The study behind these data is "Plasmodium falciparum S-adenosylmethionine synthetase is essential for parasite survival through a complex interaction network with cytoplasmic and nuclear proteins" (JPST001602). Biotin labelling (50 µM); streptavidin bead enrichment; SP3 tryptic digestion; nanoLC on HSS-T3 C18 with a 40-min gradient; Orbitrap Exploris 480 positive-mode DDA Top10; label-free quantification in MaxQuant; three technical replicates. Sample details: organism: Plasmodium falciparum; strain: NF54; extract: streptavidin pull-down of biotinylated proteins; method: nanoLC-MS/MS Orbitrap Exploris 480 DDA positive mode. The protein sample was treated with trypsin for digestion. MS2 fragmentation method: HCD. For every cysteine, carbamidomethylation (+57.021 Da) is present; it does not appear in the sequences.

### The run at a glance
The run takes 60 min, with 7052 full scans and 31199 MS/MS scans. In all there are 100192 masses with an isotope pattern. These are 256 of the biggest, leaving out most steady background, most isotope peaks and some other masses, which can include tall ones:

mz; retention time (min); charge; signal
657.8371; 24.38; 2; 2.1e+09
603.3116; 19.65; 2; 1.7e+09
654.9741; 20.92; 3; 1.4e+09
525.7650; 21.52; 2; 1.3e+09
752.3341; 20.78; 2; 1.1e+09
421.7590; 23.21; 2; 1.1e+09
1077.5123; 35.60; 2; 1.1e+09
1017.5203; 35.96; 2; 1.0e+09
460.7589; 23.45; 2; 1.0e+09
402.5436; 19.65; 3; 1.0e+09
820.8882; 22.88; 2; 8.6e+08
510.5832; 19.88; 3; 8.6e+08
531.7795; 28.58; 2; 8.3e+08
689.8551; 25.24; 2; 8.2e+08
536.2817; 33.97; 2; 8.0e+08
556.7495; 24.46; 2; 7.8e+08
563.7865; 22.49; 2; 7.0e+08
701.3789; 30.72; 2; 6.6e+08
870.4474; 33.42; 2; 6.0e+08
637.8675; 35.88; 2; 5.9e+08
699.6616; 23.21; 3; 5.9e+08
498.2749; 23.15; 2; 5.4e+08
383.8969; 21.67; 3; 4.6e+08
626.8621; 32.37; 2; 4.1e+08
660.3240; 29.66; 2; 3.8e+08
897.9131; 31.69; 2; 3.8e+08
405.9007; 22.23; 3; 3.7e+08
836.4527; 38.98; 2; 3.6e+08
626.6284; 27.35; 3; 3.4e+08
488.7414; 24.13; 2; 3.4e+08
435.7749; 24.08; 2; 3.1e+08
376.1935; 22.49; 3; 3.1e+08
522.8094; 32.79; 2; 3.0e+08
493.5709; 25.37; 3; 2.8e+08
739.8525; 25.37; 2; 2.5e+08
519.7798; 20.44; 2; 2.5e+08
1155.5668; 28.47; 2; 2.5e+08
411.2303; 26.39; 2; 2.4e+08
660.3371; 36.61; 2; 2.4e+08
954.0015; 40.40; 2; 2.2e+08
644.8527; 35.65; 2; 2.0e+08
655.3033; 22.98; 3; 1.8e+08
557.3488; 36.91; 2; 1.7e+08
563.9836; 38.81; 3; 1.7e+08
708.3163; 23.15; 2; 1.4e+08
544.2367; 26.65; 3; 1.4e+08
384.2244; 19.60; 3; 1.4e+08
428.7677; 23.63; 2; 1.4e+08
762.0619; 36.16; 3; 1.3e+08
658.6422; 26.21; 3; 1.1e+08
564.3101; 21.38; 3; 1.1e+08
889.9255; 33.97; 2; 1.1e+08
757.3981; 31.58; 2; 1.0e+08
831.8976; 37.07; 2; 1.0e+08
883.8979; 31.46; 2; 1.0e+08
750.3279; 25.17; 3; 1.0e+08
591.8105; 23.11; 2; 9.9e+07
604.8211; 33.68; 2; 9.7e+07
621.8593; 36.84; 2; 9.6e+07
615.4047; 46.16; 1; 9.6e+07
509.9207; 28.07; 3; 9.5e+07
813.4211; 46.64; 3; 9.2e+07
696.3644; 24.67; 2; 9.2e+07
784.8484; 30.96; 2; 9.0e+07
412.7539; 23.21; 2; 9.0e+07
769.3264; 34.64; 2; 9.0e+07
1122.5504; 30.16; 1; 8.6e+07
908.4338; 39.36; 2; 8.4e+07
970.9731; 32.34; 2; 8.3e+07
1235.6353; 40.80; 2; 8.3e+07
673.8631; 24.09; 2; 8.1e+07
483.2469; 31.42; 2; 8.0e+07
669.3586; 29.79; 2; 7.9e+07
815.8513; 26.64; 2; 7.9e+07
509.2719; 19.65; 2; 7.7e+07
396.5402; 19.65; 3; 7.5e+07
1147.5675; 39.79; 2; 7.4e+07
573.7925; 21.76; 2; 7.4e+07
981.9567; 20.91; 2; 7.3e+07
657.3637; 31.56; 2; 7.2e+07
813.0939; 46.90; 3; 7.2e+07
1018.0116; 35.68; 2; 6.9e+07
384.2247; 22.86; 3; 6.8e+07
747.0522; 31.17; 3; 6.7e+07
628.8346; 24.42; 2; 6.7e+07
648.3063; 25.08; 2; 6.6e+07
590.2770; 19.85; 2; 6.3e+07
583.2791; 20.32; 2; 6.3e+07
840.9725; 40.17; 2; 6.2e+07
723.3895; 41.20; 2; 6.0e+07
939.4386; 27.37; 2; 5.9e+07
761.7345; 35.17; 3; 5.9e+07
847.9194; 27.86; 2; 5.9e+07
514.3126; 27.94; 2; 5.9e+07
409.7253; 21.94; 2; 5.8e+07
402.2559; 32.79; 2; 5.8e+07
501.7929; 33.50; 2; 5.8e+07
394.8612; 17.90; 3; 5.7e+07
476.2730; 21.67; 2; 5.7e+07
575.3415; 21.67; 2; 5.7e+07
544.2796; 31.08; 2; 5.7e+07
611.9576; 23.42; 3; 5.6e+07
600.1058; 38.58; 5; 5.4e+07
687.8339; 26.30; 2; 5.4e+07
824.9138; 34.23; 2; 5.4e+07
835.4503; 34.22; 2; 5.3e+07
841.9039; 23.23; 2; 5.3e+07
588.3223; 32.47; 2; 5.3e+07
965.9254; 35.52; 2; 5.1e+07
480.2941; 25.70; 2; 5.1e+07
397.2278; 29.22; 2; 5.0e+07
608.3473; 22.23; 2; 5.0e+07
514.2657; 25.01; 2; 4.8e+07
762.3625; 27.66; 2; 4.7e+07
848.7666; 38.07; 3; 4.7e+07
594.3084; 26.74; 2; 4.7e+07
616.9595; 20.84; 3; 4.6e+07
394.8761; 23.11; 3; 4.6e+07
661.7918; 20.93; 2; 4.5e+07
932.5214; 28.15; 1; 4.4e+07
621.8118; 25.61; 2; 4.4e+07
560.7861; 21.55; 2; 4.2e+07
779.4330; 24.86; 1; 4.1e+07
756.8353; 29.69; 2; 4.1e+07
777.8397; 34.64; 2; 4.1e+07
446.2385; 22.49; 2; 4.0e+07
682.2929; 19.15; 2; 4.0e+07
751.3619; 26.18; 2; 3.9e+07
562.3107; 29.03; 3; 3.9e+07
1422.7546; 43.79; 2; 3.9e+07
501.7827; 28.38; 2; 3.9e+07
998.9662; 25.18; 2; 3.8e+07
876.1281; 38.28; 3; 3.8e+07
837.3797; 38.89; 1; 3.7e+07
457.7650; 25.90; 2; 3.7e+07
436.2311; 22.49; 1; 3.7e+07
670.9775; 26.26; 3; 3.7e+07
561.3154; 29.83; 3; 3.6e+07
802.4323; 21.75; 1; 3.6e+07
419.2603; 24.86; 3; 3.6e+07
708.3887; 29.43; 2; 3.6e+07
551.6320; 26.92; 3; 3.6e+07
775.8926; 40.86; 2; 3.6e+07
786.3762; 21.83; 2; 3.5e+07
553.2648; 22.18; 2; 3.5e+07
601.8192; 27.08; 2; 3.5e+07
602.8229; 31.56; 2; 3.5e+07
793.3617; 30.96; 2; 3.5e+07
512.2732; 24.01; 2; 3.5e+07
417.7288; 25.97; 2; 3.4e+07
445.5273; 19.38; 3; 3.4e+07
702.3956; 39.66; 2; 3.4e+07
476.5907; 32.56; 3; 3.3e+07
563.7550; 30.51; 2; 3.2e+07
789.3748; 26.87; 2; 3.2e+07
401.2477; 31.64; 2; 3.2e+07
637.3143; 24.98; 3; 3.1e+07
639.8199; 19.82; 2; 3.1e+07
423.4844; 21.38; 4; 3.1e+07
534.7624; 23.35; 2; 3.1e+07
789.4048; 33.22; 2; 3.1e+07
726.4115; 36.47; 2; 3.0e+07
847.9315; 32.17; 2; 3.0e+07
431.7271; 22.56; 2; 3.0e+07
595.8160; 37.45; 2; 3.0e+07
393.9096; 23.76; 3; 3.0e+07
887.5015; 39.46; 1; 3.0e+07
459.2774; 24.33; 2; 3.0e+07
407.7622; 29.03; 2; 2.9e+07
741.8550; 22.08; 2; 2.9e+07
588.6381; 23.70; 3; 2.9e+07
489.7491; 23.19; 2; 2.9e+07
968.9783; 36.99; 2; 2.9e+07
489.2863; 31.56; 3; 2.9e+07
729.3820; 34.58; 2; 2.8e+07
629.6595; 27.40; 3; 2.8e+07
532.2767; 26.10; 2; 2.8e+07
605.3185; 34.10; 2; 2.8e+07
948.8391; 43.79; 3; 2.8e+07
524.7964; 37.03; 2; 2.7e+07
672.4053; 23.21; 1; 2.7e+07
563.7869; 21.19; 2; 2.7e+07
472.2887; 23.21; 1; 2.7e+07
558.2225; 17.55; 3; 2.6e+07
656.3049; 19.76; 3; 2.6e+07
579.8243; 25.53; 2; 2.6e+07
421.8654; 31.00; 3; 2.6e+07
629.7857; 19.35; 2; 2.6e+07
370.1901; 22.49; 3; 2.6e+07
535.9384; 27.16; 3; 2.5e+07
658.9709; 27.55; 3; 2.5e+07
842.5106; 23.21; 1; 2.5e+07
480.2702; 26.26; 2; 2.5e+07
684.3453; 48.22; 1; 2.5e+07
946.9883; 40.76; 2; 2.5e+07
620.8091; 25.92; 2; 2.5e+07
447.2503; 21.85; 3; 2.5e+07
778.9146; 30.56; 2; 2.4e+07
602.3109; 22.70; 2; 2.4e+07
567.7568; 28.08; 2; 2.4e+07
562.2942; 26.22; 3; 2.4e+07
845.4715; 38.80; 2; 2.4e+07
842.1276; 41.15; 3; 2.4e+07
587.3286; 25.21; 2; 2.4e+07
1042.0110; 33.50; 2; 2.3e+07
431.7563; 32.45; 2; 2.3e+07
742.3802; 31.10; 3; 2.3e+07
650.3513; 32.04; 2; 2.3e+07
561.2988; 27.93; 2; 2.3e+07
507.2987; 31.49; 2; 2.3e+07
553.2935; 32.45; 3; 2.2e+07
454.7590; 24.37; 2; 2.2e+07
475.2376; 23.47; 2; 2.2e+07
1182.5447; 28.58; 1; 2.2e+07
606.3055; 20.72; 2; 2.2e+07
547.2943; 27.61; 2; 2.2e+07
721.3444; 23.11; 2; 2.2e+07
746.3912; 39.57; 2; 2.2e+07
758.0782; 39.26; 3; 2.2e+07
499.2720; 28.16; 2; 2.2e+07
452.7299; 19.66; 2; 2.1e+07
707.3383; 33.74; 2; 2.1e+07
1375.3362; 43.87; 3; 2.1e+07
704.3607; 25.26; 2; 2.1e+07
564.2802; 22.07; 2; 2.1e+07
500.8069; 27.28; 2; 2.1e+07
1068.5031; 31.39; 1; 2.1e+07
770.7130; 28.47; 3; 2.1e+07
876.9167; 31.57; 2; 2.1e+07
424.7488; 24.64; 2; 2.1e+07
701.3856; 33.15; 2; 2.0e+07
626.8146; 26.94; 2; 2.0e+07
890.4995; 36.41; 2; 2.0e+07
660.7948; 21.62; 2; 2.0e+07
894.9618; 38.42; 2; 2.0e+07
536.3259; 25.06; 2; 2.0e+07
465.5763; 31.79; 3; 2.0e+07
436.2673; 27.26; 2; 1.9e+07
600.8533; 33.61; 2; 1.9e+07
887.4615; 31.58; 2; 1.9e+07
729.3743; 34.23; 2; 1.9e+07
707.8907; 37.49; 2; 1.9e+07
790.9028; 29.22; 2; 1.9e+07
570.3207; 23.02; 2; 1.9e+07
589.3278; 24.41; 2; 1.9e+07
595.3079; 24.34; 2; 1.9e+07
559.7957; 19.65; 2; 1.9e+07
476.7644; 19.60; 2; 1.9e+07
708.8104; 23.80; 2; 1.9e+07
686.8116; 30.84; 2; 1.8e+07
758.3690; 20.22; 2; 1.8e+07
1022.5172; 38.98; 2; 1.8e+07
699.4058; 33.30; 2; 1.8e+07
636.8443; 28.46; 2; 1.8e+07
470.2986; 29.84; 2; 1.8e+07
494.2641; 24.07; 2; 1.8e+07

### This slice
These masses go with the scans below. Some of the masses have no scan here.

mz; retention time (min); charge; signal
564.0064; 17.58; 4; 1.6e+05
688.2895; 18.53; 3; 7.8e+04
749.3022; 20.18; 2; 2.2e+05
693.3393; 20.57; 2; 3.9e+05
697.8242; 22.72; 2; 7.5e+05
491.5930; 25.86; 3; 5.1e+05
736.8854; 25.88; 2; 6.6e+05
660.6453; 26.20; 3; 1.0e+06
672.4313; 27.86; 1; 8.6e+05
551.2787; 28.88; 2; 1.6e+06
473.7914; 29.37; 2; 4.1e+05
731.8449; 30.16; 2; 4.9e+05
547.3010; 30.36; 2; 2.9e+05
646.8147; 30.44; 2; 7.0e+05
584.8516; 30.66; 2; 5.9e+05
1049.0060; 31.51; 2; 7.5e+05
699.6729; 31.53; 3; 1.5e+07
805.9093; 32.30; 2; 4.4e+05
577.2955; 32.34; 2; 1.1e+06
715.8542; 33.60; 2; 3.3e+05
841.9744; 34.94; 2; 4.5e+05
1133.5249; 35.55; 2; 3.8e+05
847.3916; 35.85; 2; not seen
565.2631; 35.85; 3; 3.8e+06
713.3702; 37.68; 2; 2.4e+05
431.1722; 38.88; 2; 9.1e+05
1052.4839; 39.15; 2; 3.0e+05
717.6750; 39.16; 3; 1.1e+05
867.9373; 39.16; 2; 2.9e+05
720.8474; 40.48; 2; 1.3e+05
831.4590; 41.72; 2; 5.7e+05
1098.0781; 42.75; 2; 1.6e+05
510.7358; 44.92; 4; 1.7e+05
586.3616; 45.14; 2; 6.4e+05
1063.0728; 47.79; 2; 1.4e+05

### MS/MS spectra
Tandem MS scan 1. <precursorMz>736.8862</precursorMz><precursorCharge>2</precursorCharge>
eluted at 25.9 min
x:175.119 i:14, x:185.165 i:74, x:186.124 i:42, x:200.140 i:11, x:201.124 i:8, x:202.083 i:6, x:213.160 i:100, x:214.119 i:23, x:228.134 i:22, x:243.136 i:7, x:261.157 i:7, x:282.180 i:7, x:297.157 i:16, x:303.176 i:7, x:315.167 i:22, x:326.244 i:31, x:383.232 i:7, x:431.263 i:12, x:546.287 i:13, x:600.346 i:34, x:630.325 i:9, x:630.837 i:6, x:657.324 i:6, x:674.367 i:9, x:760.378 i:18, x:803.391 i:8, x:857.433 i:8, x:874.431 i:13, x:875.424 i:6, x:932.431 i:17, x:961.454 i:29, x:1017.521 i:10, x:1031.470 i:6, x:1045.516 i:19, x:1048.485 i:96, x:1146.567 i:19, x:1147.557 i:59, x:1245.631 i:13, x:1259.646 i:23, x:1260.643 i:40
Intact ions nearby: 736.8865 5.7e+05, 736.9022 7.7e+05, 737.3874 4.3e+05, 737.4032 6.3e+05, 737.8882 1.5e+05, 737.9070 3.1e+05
Fragment matches:
- 186.124: a2
- 214.119: b2
- 1259.646: y10
- 1146.567: y9
- 175.119: y1
- 1017.521: y8
- 630.325: y10++
Call: NVIEDDIIKEER
How sure: 90%
Likely also present: LVIVSSNCPSIQR, charge 2, m/z 736.90; its peaks: b2 213.160, y2 303.176, b3 326.244, y5 600.346, y6 760.378, y8 961.454, y9 1048.485, y10 1147.557, y11 1260.643

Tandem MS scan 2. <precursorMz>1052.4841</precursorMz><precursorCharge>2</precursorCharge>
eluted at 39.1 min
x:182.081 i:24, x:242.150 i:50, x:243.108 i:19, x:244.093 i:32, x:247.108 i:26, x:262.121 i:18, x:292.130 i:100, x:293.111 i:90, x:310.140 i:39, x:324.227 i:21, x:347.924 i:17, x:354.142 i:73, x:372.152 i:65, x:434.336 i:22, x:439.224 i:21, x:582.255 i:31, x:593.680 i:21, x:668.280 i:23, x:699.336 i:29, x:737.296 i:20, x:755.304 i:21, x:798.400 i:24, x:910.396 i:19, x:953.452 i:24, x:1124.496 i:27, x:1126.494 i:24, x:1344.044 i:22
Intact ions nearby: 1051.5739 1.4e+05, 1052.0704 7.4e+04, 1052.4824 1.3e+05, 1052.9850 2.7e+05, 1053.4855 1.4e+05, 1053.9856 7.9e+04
Fragment matches:
- 292.130: y2-H2O
- 293.111: y2-NH3
- 354.142: b3-H2O
- 372.152: b3
- 242.150: int QI
- 310.140: y2
- 244.093: b2
- 582.255: b5-H2O
- 699.336: b6
- 182.081: y1
- 798.400: b7
- 910.396: y7-NH3
- 243.108: int NQ
- 262.121: int NF
Call: ENQIDVVESYENNFLQY
How sure: 90%

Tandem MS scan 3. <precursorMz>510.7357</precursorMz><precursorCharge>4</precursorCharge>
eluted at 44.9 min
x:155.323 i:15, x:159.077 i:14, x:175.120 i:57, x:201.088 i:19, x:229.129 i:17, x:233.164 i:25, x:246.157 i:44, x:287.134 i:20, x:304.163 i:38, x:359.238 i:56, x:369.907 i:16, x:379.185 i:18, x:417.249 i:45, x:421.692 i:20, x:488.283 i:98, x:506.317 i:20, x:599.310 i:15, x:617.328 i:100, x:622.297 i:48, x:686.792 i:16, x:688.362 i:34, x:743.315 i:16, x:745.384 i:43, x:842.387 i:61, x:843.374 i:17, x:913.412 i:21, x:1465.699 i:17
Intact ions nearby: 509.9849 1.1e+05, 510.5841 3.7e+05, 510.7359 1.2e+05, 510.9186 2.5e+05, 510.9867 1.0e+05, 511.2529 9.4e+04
Fragment matches: no ion series assigned
Call: unassigned

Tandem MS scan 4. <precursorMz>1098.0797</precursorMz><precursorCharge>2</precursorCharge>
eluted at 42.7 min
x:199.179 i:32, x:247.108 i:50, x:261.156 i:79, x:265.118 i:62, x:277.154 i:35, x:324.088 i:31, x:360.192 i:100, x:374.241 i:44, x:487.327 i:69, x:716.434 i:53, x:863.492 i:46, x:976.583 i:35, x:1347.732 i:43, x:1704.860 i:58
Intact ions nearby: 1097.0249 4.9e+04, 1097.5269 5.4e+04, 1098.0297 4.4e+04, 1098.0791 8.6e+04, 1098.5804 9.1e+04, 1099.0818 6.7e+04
Fragment matches:
- 360.192: b3-H2O
- 261.156: y2
- 487.327: y4
- 265.118: b2
- 1704.860: y14
- 716.434: y6
- 247.108: b2-H2O
- 863.492: y7
- 374.241: y3
- 1347.732: y11
- 976.583: y8
Call: YTLLNNEQENLFTQLLNK
How sure: 99%

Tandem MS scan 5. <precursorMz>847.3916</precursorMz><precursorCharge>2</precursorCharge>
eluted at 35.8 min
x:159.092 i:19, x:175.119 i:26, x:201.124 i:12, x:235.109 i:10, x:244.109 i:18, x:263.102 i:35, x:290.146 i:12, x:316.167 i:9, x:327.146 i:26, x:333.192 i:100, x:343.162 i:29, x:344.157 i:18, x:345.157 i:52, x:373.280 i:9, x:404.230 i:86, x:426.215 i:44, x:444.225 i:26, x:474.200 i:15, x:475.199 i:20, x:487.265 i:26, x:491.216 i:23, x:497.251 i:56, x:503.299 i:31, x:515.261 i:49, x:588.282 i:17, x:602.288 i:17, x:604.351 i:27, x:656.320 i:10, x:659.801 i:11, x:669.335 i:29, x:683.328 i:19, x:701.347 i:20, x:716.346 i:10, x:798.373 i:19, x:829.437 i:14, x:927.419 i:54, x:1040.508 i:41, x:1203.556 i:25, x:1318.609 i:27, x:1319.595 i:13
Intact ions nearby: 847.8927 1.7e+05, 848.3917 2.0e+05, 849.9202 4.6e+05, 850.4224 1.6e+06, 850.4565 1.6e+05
Fragment matches:
- 927.419: y7
- 1040.508: y8
- 263.102: b2
- 669.335: y5
- 1318.609: y10
- 175.119: y1
- 1203.556: y9
- 491.216: b4
- 798.373: y6
- 602.288: y9++
- 290.146: y2
- 659.801: y10++
- 235.109: a2
- 716.346: y11++
Call: FDLDYIEEHLEDR
How sure: 99%

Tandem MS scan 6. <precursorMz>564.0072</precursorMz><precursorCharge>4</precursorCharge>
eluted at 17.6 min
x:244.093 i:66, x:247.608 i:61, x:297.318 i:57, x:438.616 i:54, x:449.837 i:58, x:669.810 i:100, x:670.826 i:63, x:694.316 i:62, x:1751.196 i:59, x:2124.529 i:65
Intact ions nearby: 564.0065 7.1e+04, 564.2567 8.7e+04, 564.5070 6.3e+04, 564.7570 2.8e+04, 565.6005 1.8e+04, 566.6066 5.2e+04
Fragment matches:
- 669.810: y12++
- 244.093: b2
- 694.316: y6
Call: NEVDTNIESNENSIHESGHK
How sure: 60%

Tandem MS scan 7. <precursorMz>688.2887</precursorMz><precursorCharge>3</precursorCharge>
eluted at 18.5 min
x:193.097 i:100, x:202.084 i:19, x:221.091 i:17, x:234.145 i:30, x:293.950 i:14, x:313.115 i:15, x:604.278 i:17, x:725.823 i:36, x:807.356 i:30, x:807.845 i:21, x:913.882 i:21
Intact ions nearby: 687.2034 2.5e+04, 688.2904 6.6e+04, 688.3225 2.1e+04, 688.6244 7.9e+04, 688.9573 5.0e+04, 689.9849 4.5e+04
Fragment matches:
- 193.097: a2
- 725.823: y12++
- 234.145: y2
- 807.356: y13++
- 604.278: y10++
- 221.091: b2
Call: GYNDYNESDIEREDESK
How sure: 90%

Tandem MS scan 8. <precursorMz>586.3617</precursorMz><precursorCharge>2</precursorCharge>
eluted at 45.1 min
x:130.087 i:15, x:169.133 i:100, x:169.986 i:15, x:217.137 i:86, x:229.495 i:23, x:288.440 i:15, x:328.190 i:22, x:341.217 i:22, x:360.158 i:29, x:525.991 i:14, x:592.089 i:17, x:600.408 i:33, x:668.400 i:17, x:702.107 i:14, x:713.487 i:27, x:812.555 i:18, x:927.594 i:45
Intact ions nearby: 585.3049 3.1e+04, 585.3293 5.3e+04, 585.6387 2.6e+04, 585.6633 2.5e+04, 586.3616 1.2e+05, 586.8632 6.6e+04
Fragment matches:
- 217.137: a2
- 927.594: y8
- 600.408: y5
- 360.158: b3
- 713.487: y6
- 341.217: int ILN
- 812.555: y7
- 130.087: y1-NH3
Call: LMDVILNILK
How sure: 90%

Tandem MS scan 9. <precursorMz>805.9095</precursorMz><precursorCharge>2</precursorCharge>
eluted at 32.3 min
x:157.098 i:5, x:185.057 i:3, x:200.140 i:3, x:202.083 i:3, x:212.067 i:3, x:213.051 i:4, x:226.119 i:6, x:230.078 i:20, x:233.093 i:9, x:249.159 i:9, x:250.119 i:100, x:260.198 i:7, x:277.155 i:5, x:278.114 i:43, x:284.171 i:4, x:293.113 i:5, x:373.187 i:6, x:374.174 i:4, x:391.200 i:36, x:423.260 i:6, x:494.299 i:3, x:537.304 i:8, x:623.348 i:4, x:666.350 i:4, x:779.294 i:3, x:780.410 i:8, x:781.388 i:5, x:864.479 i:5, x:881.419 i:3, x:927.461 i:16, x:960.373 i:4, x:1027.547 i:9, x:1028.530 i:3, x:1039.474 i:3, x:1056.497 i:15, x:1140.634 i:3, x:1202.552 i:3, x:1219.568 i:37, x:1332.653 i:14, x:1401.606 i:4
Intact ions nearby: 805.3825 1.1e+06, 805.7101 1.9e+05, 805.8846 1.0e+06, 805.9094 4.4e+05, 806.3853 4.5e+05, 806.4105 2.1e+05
Fragment matches:
- 1027.547: y8
- 260.198: y2
- 157.098: a2
- 864.479: y7
- 623.348: y5
- 1140.634: y9
- 494.299: y4
Call: SPDGNLYQIEYAIK
How sure: 85%

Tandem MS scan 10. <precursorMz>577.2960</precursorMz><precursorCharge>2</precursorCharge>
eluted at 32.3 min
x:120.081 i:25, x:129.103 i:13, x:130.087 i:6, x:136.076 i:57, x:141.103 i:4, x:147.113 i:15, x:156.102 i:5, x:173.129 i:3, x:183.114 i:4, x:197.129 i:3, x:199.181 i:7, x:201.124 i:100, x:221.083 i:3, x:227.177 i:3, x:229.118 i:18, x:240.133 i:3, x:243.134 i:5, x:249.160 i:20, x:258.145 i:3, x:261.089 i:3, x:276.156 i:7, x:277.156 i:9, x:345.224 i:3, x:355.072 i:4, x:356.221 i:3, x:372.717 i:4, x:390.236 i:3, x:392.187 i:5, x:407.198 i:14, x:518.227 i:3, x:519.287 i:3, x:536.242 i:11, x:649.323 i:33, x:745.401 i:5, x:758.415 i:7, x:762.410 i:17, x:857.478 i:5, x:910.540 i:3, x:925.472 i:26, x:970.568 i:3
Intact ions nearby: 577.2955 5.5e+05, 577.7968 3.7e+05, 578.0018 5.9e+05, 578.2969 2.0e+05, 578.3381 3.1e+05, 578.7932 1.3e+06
Fragment matches:
- 201.124: a2
- 136.076: immonium Y
- 649.323: y5
- 925.472: y7
- 249.160: int IY-CO
- 229.118: b2
- 762.410: y6
- 147.113: y1
- 407.198: y3
- 129.103: y1-H2O
- 536.242: y4
- 277.156: int IY
- 199.181: int II-CO
- 276.156: y2
- 130.087: y1-NH3
- 243.134: int IE
- 392.187: b3
- 518.227: y4-H2O
- 356.221: int IIE
- 258.145: y2-H2O
- 261.089: int EM
- 227.177: int II
- 519.287: int YIIE
Call: DIYIIEMEK
How sure: 99%

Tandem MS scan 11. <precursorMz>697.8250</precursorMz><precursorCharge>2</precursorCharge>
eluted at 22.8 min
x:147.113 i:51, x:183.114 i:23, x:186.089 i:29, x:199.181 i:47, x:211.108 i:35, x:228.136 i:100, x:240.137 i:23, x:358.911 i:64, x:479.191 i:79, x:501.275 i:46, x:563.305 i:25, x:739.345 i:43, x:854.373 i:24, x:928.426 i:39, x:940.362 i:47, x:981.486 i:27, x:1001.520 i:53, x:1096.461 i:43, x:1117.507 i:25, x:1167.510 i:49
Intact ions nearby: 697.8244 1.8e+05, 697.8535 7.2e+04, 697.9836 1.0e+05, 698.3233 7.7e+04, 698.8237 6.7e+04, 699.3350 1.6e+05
Fragment matches:
- 228.136: b2
- 479.191: y4
- 147.113: y1
- 1167.510: y10
- 1096.461: y9
- 739.345: y6
- 211.108: b2-NH3
- 186.089: int NA
- 854.373: y7
Call: INANQDFICGDK
How sure: 99%

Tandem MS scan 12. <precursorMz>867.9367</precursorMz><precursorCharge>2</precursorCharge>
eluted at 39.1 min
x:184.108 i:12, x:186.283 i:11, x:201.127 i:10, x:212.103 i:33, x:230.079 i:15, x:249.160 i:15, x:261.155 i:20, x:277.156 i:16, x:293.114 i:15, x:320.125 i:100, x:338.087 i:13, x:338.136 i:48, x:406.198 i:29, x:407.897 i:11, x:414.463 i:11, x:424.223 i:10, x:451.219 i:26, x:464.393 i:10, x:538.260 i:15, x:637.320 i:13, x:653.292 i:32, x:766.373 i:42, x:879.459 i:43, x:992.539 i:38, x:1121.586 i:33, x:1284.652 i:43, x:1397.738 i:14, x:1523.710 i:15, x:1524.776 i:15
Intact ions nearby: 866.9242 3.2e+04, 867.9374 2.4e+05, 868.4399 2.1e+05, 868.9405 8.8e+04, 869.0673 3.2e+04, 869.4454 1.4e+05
Fragment matches:
- 320.125: b3-H2O
- 338.136: b3
- 1284.652: y10
- 879.459: y7
- 766.373: y6
- 992.539: y8
- 1121.586: y9
- 653.292: y5
- 406.198: int LYE
- 451.219: b4
- 261.155: y2
- 277.156: int YL
- 249.160: int YL-CO
- 538.260: y4
- 230.079: int DN
- 293.114: int YE
- 1397.738: y11
- 424.223: y3
Call: SSYLYEIILDNYNK
How sure: 99%

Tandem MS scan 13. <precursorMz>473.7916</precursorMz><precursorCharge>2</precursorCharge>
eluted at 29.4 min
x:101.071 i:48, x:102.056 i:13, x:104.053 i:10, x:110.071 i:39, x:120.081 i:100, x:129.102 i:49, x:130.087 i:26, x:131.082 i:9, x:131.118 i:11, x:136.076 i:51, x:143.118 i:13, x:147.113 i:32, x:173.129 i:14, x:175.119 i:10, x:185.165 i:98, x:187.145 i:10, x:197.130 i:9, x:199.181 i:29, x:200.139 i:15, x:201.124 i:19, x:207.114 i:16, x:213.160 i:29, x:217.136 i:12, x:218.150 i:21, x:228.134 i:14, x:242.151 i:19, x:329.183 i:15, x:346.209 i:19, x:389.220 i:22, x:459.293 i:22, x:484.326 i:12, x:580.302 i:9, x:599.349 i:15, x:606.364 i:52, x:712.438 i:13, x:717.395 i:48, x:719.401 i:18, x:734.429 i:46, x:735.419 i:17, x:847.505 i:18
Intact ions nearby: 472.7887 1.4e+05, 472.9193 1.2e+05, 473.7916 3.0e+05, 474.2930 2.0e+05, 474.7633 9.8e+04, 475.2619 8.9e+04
Fragment matches:
- 120.081: immonium F
- 185.165: a2
- 606.364: y5
- 129.102: y1-H2O
- 101.071: immonium Q
- 717.395: y6-NH3
- 147.113: y1
- 213.160: b2
- 130.087: y1-NH3
- 389.220: int LQF
- 459.293: y4
- 218.150: y2
- 201.124: y2-NH3
- 242.151: int LQ
- 346.209: y3
- 847.505: y7
- 329.183: y3-NH3
- 200.139: y2-H2O
Call: VLQFLQAK
How sure: 99%

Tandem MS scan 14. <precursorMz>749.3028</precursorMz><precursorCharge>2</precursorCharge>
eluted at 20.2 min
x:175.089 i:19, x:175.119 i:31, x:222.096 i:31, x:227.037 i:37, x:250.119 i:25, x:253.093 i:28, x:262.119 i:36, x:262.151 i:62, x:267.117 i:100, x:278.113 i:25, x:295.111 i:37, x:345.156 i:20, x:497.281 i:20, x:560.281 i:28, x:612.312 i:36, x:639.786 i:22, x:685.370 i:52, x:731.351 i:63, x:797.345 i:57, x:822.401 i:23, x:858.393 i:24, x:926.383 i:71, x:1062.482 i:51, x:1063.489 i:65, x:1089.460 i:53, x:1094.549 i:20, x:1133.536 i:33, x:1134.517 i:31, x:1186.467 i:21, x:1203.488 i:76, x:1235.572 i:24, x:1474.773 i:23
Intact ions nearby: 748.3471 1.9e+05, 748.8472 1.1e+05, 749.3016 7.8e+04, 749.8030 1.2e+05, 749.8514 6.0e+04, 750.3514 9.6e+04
Fragment matches:
- 267.117: a2
- 1203.488: y9
- 926.383: y7
- 262.151: y2
- 797.345: y6
- 1089.460: y8
- 295.111: b2
- 175.119: y1
- 250.119: int YN-CO
- 278.113: int YN
- 1186.467: y9-NH3
Call: MYNYEEQYDSR
How sure: 99%

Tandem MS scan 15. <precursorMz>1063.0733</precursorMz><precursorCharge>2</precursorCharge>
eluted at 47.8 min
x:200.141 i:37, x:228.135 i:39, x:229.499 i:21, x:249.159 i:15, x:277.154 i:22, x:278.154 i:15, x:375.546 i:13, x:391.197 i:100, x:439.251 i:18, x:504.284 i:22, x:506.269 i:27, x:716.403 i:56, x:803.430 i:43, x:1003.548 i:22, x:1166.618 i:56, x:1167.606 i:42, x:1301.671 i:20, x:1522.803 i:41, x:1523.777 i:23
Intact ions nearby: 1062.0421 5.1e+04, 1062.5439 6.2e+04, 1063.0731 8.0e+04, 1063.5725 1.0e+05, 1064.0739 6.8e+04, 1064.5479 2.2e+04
Fragment matches:
- 391.197: b3
- 1166.618: y10
- 716.403: y6
- 803.430: y7
- 1522.803: y13
- 228.135: b2
- 200.141: a2
- 506.269: y4
- 277.154: int LY
- 504.284: b4
- 1003.548: y9
- 249.159: int LY-CO
- 278.154: y2
Call: NLYLVDQIYSLSPILDMK
How sure: 99%

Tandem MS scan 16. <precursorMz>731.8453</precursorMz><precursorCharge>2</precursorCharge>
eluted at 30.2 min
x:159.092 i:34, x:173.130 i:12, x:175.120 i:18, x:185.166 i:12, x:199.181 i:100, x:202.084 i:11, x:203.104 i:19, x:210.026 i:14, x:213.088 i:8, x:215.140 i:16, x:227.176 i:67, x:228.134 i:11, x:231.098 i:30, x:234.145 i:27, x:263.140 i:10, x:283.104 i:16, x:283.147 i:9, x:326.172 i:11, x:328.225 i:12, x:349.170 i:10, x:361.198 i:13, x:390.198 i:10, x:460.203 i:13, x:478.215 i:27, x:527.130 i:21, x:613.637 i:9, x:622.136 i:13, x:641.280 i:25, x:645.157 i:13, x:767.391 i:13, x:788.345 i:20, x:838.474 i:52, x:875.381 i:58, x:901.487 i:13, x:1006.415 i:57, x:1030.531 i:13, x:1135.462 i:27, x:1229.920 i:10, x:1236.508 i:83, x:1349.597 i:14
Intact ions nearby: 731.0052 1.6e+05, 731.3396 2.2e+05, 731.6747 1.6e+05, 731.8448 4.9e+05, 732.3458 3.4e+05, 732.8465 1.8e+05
Fragment matches:
- 199.181: a2
- 1236.508: y10
- 227.176: b2
- 875.381: y7
- 1006.415: y8
- 231.098: int TE
- 478.215: y4
- 1135.462: y9
- 234.145: y2
- 641.280: y5
- 788.345: y6
- 203.104: int TE-CO
- 215.140: int LT
- 1349.597: y11
- 460.203: y4-H2O
- 328.225: b3
- 349.170: y3
- 213.088: int TE-H2O
Call: ILTEMSFYEDSK
How sure: 99%

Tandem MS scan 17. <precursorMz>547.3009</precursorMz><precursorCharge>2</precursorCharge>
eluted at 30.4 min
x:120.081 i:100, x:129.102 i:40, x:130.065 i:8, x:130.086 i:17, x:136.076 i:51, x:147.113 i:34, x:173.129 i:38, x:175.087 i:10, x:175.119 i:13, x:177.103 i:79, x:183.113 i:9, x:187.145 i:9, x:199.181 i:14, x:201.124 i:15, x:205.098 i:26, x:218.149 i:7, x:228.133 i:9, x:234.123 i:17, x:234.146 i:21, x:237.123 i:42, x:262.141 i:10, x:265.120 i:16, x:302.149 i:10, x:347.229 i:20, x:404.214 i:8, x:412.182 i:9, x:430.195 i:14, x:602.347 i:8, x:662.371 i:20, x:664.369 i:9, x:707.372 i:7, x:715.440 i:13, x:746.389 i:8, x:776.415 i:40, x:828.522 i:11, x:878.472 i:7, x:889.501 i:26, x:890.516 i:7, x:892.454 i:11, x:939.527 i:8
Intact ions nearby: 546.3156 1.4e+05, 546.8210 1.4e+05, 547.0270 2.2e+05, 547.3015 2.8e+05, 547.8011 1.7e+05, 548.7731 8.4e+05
Fragment matches:
- 120.081: immonium F
- 177.103: a2
- 776.415: y7
- 129.102: y1-H2O
- 173.129: int SI-CO
- 147.113: y1
- 889.501: y8
- 205.098: b2
- 234.146: y2
- 662.371: y6
- 347.229: y3
- 130.086: y1-NH3
- 201.124: int SI
- 430.195: int LNDS
- 183.113: int SI-H2O
- 228.133: int LN
Call: GFLNDSIISK
How sure: 99%

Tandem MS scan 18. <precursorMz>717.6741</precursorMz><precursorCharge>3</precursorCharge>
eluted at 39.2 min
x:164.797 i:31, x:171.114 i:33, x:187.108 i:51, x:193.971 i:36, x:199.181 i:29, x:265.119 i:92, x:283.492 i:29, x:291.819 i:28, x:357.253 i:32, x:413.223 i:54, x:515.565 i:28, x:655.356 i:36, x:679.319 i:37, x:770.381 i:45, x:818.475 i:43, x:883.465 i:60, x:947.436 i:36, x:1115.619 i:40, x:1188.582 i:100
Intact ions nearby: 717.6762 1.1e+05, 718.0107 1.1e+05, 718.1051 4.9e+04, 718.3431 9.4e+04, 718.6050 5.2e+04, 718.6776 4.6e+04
Fragment matches:
- 1188.582: y10
- 265.119: a2
- 883.465: y7
- 413.223: y3
- 770.381: y6
- 655.356: y5
Call: YENDLNTLSSMLDELHTR
How sure: 90%

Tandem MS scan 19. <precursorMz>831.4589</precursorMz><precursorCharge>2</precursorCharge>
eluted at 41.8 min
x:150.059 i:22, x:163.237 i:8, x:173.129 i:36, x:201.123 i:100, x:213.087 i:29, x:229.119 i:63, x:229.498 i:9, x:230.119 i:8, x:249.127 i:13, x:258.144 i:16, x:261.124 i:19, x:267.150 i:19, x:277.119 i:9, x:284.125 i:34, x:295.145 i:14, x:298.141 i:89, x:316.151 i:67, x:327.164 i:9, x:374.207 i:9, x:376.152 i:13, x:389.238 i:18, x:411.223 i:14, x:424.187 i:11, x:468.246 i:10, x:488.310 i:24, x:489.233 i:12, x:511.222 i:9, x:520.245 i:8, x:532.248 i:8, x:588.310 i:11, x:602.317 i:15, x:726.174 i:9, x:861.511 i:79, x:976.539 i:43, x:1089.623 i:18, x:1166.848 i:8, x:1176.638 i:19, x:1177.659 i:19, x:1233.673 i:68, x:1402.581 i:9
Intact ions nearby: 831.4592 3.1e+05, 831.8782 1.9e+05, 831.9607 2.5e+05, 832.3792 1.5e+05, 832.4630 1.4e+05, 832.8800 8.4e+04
Fragment matches:
- 201.123: a2
- 298.141: b3-H2O
- 861.511: y7
- 1233.673: y11
- 316.151: b3
- 229.119: b2
- 976.539: y8
- 213.087: int DP
- 488.310: y4
- 261.124: int PY
- 1089.623: y9
- 389.238: y3
- 258.144: int SIG
- 602.317: int PYIVE
- 411.223: b4-H2O
- 376.152: int DPY
- 489.233: int IDPY
- 468.246: b5-H2O
- 374.207: int PYI
- 230.119: b2 M+1
Call: DLSIGSIDPYIVELK
How sure: 99%

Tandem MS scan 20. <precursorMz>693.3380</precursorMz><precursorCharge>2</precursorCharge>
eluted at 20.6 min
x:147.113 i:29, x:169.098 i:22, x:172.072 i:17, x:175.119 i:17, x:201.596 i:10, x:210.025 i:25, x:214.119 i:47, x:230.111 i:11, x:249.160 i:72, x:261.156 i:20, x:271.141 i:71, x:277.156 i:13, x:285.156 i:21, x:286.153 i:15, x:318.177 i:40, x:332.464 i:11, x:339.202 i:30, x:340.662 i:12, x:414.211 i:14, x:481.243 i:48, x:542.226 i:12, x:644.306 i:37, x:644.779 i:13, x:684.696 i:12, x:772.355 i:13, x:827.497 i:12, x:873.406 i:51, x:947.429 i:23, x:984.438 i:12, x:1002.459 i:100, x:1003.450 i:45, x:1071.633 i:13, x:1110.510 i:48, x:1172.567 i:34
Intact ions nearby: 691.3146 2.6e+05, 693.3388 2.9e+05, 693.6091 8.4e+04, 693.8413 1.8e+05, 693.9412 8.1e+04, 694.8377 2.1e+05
Fragment matches:
- 1002.459: y8
- 271.141: b3
- 873.406: y7
- 481.243: y4
- 214.119: b2
- 318.177: y3
- 644.306: y5
- 1172.567: y10
- 147.113: y1
- 285.156: int NGI
- 261.156: y2
- 172.072: int NG
- 772.355: y6
- 984.438: y8-H2O
Call: VNGIETQYYGNK
How sure: 99%

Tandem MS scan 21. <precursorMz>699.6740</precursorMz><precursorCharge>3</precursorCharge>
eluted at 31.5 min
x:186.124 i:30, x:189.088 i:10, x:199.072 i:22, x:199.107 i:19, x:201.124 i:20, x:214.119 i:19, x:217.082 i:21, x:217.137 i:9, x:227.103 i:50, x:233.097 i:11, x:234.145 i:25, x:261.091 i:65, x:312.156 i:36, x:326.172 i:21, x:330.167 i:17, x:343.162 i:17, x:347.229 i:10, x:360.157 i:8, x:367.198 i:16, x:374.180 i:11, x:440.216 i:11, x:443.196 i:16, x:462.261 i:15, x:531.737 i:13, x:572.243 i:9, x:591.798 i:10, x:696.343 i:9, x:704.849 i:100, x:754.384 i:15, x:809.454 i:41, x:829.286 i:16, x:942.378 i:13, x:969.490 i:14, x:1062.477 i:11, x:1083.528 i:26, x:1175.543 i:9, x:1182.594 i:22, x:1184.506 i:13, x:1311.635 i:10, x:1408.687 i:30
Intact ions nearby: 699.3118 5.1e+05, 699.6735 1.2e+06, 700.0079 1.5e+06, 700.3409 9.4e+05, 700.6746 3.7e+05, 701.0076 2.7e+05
Fragment matches:
- 704.849: y12++
- 261.091: int ME
- 227.103: int PE
- 809.454: y7
- 312.156: b3-H2O
- 1408.687: y12
- 186.124: int VN-CO
- 1083.528: y9
- 234.145: y2
- 199.072: b2-H2O
- 1182.594: y10
- 217.082: b2
- 326.172: int EVP
- 201.124: int SI
- 199.107: int PE-CO
- 214.119: int VN
- 343.162: int EVN
- 330.167: b3
- 443.196: b4-H2O
- 462.261: y4
- 754.384: y13++
- 969.490: y8
- 440.216: int PEVN
- 233.097: int ME-CO
- 347.229: y3
- 189.088: a2
- 1311.635: y11
- 591.798: y10++
- 696.343: y12-NH3++
- 572.243: b5-H2O
- 360.157: int MEV
Call: ESIMEVPEVNCPHIDISK
How sure: 99%

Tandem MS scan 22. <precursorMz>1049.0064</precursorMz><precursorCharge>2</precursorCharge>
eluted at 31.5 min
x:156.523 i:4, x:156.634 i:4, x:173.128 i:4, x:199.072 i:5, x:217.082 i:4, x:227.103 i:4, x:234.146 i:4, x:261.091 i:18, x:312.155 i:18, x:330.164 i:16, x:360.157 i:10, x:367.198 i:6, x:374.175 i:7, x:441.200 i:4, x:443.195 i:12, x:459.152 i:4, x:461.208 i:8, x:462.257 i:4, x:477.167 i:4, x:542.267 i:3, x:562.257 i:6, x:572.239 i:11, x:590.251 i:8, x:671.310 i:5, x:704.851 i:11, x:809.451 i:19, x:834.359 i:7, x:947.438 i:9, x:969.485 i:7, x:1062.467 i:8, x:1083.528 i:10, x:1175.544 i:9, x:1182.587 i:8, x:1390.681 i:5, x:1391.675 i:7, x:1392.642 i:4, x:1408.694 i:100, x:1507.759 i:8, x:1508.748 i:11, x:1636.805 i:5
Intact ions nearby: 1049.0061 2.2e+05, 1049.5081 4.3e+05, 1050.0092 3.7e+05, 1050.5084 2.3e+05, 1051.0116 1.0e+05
Same neutral mass as scan 21, in a different charge state and at about the same time. The peaks in common include scan 21's y2, y4, y7, y8, y9, y10, y12 and y12++.
Fragment matches:
- 1408.694: y12
- 809.451: y7
- 261.091: int ME
- 312.155: b3-H2O
- 330.164: b3
- 443.195: b4-H2O
- 572.239: b5-H2O
- 704.851: y12++
- 360.157: int MEV
- 1083.528: y9
- 1507.759: y13
- 461.208: b4
- 590.251: b5
- 1182.587: y10
- 1391.675: y12-NH3
- 969.485: y8
- 374.175: int IME
- 562.257: a5
- 199.072: b2-H2O
- 1390.681: y12-H2O
- 1636.805: y14
- 671.310: b6-H2O
- 217.082: b2
- 227.103: int PE
- 234.146: y2
- 462.257: y4
- 542.267: y9++
Call: ESIMEVPEVNCPHIDISK
How sure: 99%

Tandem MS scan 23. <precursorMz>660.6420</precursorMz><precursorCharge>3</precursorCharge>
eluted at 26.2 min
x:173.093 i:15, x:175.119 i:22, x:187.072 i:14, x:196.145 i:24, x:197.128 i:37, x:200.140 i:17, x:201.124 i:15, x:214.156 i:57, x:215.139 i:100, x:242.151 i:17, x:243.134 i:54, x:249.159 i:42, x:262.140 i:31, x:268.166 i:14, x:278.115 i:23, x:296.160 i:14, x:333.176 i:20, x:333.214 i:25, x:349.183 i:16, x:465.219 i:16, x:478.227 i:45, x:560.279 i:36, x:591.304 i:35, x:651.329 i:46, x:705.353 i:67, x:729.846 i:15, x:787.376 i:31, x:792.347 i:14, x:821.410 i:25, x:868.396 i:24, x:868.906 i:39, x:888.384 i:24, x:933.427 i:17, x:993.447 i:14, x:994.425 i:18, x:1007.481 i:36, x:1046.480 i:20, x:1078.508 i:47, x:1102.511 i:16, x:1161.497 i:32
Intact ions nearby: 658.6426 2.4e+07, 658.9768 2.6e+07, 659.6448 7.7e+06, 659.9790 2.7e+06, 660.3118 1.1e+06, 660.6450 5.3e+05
Fragment matches:
- 705.353: y6
- 478.227: y4
- 591.304: y5
- 175.119: y1
- 349.183: y3
- 296.160: y5++
Call: DGLSFHSSDTNINIESSR picked at isotope +1
How sure: 85%

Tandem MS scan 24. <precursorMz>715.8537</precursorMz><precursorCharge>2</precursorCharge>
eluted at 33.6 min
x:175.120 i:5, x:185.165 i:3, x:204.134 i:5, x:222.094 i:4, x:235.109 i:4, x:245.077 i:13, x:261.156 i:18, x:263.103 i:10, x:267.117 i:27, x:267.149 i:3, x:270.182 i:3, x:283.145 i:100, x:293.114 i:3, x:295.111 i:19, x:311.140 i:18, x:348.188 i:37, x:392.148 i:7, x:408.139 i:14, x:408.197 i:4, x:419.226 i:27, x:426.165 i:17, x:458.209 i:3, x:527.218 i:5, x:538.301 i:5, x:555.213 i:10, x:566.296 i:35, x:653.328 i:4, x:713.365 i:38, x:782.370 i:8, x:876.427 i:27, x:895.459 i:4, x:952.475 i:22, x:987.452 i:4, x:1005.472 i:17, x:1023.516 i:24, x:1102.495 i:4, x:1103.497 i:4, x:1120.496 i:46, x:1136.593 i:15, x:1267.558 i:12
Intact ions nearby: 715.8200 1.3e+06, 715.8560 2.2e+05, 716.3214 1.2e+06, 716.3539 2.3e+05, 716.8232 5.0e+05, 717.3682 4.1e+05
Fragment matches:
- 267.117: a2
- 1023.516: y9
- 952.475: y8
- 295.111: b2
- 1136.593: y10
- 782.370: y6
- 538.301: y4
- 175.120: y1
- 653.328: y5
- 408.197: b3
- 895.459: y7
Call: MYIAGIEDSLYR
How sure: 99%

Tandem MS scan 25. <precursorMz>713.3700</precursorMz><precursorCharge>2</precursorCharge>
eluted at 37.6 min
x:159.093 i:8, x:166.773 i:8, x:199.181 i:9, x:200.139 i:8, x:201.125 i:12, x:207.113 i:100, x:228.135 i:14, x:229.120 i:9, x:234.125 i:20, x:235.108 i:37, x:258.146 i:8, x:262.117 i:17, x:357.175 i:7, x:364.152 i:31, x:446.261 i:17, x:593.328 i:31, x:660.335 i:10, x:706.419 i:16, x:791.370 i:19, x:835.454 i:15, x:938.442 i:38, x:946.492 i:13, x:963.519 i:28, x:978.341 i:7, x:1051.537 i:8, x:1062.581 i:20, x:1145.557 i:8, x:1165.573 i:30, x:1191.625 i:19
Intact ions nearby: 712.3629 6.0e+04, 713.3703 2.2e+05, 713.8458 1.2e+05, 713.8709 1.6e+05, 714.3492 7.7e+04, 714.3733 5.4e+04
Fragment matches:
- 207.113: a2
- 235.108: b2
- 364.152: b3
- 593.328: y5
- 963.519: y8
- 1062.581: y9
- 1191.625: y10
- 446.261: y4
- 706.419: y6
- 835.454: y7
- 228.135: int VQ
- 946.492: y8-NH3
- 201.125: int EV-CO
- 229.120: int EV
- 258.146: y2-H2O
- 200.139: int VQ-CO
- 357.175: int EVQ
Call: SFEVQEIFGIEK
How sure: 99%
Likely also present: NFNLFMNELER, charge 2, m/z 713.85; its peaks: b2 262.117, y5 660.335, y6 791.370, y7 938.442, y9 1165.573

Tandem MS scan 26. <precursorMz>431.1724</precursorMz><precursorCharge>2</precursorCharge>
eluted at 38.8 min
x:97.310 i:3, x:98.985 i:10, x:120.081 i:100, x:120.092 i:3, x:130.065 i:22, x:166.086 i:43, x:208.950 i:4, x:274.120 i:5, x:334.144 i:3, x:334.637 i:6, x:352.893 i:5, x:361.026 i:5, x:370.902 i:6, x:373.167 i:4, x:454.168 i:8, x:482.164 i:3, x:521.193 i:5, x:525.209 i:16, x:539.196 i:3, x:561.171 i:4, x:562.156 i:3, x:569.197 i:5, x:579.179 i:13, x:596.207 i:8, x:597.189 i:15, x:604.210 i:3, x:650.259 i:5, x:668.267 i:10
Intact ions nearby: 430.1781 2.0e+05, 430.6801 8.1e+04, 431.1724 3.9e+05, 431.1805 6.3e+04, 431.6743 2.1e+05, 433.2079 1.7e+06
Fragment matches: no ion series assigned
Call: no peptide assigned

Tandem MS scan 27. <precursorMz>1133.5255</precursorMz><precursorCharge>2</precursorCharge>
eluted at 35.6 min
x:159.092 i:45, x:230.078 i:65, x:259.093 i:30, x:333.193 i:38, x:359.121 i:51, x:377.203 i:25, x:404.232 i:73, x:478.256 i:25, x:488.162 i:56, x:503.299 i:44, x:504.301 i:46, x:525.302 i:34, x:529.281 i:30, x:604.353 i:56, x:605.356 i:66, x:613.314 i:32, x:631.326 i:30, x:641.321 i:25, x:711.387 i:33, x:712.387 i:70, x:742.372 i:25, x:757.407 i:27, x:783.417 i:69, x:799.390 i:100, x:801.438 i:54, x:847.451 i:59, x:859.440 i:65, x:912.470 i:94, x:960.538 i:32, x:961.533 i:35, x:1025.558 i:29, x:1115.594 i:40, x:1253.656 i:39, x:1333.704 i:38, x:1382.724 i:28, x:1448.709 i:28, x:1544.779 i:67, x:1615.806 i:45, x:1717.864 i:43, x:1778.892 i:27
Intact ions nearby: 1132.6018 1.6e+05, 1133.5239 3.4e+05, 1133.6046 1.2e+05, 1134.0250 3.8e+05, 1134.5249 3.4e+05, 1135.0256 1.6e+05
Fragment matches:
- 799.390: y7
- 912.470: y8
- 1544.779: y13
- 230.078: b2
- 488.162: b4
- 359.121: b3
- 1615.806: y14
- 1253.656: y11
- 1025.558: y9
- 1778.892: y15
- 742.372: y6
- 641.321: y5
- 377.203: y3
- 478.256: y4
Call: NDEEYAYQDLILGTYTTEK
How sure: 99%

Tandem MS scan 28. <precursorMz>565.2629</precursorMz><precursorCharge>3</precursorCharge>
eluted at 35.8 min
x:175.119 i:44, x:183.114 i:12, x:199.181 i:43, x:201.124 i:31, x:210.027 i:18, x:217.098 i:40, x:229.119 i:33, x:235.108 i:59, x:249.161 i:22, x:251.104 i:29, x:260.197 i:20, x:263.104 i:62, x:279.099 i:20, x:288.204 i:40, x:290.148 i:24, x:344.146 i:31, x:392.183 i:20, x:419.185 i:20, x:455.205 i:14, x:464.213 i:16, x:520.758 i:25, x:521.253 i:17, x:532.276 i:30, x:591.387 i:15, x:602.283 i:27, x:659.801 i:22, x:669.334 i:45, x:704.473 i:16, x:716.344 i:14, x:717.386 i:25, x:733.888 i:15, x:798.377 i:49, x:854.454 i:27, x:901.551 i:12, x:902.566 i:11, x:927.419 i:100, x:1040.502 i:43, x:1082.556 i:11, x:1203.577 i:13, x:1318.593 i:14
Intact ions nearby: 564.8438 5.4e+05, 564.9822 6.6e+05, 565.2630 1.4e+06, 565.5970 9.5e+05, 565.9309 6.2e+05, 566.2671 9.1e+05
The same neutral mass as scan 5, at another charge and at about the same time. Recurring here: that scan's y6, y7, y8, y9, y9++, y10, y10++ and y11++.
Fragment matches:
- 927.419: y7
- 263.104: b2
- 235.108: a2
- 798.377: y6
- 669.334: y5
- 175.119: y1
- 1040.502: y8
- 229.119: int DL
- 201.124: int DL-CO
- 344.146: int DLD
- 532.276: y4
- 251.104: int DY-CO
- 602.283: y9++
- 520.758: y8++
- 290.148: y2
- 659.801: y10++
- 279.099: int DY
- 392.183: int LDY
- 419.185: y3
- 464.213: y7++
- 716.344: y11++
- 455.205: y7-H2O++
- 1318.593: y10
- 1203.577: y9
Call: FDLDYIEEHLEDR
How sure: 99%

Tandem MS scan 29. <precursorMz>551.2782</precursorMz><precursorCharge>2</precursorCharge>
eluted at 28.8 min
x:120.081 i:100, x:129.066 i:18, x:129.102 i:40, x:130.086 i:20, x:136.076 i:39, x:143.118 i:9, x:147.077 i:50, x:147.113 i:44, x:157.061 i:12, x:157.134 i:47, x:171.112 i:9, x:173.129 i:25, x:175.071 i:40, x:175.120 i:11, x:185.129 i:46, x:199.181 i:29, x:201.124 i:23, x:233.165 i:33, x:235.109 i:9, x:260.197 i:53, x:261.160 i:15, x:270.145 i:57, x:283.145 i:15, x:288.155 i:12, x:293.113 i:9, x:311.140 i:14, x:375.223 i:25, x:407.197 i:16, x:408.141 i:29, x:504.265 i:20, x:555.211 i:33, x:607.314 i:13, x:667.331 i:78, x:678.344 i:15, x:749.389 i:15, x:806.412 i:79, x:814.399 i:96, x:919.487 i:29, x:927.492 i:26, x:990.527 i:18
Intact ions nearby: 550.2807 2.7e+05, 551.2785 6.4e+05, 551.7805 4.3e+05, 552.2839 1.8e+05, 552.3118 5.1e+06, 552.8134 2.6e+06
Fragment matches:
- 120.081: immonium F
- 814.399: y6
- 667.331: y5
- 270.145: b3-H2O
- 260.197: y2
- 147.077: a2
- 147.113: y1
- 129.102: y1-H2O
- 175.071: b2
- 136.076: immonium Y
- 555.211: int FYED
- 233.165: int LF-CO
- 408.141: int YED
- 927.492: y7
- 375.223: y3
- 173.129: int SL-CO
- 201.124: int SL
- 504.265: y4
- 130.086: y1-NH3
- 283.145: int FY-CO
- 261.160: int LF
- 311.140: int FY
- 288.155: b3
- 157.061: b2-H2O
- 293.113: int YE
Call: SSLFYEDIK
How sure: 99%

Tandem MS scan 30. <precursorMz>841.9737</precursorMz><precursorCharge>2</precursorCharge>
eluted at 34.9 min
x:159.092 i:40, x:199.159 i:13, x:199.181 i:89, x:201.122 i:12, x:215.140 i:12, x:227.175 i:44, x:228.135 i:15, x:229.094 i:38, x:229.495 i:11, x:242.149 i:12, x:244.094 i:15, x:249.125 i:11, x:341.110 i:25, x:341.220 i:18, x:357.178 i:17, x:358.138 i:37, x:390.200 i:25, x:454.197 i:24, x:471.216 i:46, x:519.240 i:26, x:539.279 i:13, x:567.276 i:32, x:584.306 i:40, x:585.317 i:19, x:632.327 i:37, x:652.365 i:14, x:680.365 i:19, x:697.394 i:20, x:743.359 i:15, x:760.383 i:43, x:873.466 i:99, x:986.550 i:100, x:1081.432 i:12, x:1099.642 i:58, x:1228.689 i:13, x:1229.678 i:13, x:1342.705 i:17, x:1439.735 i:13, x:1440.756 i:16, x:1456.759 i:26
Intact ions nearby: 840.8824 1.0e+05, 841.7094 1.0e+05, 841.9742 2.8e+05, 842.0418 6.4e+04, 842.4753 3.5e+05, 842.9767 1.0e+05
Fragment matches:
- 986.550: y8
- 873.466: y7
- 199.181: a2
- 1099.642: y9
- 227.175: b2
- 760.383: y6
- 584.306: b5
- 229.094: int NN
- 358.138: int NNE
- 632.327: y5
- 567.276: b5-NH3
- 519.240: y4
- 1456.759: y12
- 390.200: y3
- 697.394: b6
- 680.365: b6-NH3
- 341.220: b3
- 1342.705: y11
- 357.178: int NEI
- 743.359: y6-NH3
- 228.135: int IN
- 244.094: int NE
- 1228.689: y10
- 1439.735: y12-NH3
- 242.149: int IQ
Call: IINNEIIIQLENEK
How sure: 99%

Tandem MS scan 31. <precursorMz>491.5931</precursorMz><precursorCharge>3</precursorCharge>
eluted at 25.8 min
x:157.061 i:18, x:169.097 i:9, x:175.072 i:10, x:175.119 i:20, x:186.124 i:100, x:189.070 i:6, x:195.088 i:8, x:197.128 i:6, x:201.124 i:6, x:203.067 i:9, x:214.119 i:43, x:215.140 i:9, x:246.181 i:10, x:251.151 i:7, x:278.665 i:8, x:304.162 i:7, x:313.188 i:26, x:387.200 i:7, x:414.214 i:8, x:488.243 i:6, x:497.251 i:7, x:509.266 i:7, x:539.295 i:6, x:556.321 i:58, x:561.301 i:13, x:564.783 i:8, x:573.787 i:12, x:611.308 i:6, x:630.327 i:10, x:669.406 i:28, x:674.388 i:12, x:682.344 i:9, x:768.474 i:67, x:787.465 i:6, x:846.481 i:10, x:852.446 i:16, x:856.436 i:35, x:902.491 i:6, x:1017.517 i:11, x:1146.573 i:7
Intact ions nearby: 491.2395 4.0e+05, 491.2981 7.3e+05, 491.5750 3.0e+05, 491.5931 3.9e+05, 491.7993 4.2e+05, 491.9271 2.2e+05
Same neutral mass as scan 1, at another charge and at about the same time. The peaks in common include that scan's b2, y1, y8, y9 and y10++.
Fragment matches:
- 186.124: a2
- 214.119: b2
- 175.119: y1
- 561.301: y4
- 674.388: y5
- 573.787: y9++
- 1017.517: y8
- 630.327: y10++
- 564.783: y9-H2O++
- 1146.573: y9
- 304.162: y2
- 509.266: y8++
- 902.491: y7
- 787.465: y6
Call: NVIEDDIIKEER
How sure: 99%

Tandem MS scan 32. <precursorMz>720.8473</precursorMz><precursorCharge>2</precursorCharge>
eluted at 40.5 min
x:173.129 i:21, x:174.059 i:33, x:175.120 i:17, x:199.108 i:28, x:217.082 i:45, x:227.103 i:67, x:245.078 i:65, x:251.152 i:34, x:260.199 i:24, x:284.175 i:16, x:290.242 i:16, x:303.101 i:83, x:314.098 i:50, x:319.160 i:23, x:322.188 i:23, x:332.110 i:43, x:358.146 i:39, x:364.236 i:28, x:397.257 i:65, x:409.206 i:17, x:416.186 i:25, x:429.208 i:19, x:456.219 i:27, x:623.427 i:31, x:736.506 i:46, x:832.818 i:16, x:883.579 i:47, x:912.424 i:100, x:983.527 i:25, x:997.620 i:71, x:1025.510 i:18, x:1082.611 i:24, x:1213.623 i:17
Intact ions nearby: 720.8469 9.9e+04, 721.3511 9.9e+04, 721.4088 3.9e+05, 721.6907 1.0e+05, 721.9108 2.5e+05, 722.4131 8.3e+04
Fragment matches:
- 912.424: y8
- 303.101: b2
- 174.059: b1
- 416.186: b3
- 322.188: y2
- 1025.510: y9
- 175.120: y1
Call: [+42.0106]-MEILPAGYSDFR
How sure: 99%
Likely also present: DESLNFLLIHLK, charge 2, m/z 721.41; its peaks: b2 245.078, y2 260.199, b3 332.110, y3 397.257, y5 623.427, y6 736.506, y7 883.579, y8 997.620

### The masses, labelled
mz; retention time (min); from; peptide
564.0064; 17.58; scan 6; NEVDTNIESNENSIHESGHK (uncertain)
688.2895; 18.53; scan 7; GYNDYNESDIEREDESK
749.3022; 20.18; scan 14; MYNYEEQYDSR
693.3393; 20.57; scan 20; VNGIETQYYGNK
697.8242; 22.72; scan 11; INANQDFICGDK
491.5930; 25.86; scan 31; NVIEDDIIKEER
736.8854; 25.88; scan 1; NVIEDDIIKEER
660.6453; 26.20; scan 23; DGLSFHSSDTNINIESSR picked at isotope +1
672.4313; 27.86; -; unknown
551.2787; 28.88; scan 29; SSLFYEDIK
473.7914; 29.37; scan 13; VLQFLQAK
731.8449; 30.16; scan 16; ILTEMSFYEDSK
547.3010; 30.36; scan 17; GFLNDSIISK
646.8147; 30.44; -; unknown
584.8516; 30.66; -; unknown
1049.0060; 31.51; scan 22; ESIMEVPEVNCPHIDISK
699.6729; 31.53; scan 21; ESIMEVPEVNCPHIDISK
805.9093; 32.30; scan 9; SPDGNLYQIEYAIK
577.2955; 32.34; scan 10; DIYIIEMEK
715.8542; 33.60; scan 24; MYIAGIEDSLYR
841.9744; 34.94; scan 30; IINNEIIIQLENEK
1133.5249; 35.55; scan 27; NDEEYAYQDLILGTYTTEK
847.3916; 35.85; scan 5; FDLDYIEEHLEDR
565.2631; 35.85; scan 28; FDLDYIEEHLEDR
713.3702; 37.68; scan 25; SFEVQEIFGIEK
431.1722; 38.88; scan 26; unknown
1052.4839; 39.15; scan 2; ENQIDVVESYENNFLQY
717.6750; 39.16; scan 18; YENDLNTLSSMLDELHTR
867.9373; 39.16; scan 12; SSYLYEIILDNYNK
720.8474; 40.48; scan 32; [+42.0106]-MEILPAGYSDFR
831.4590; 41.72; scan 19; DLSIGSIDPYIVELK
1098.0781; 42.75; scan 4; YTLLNNEQENLFTQLLNK
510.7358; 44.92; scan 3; unknown
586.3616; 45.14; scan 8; LMDVILNILK
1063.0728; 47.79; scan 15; NLYLVDQIYSLSPILDMK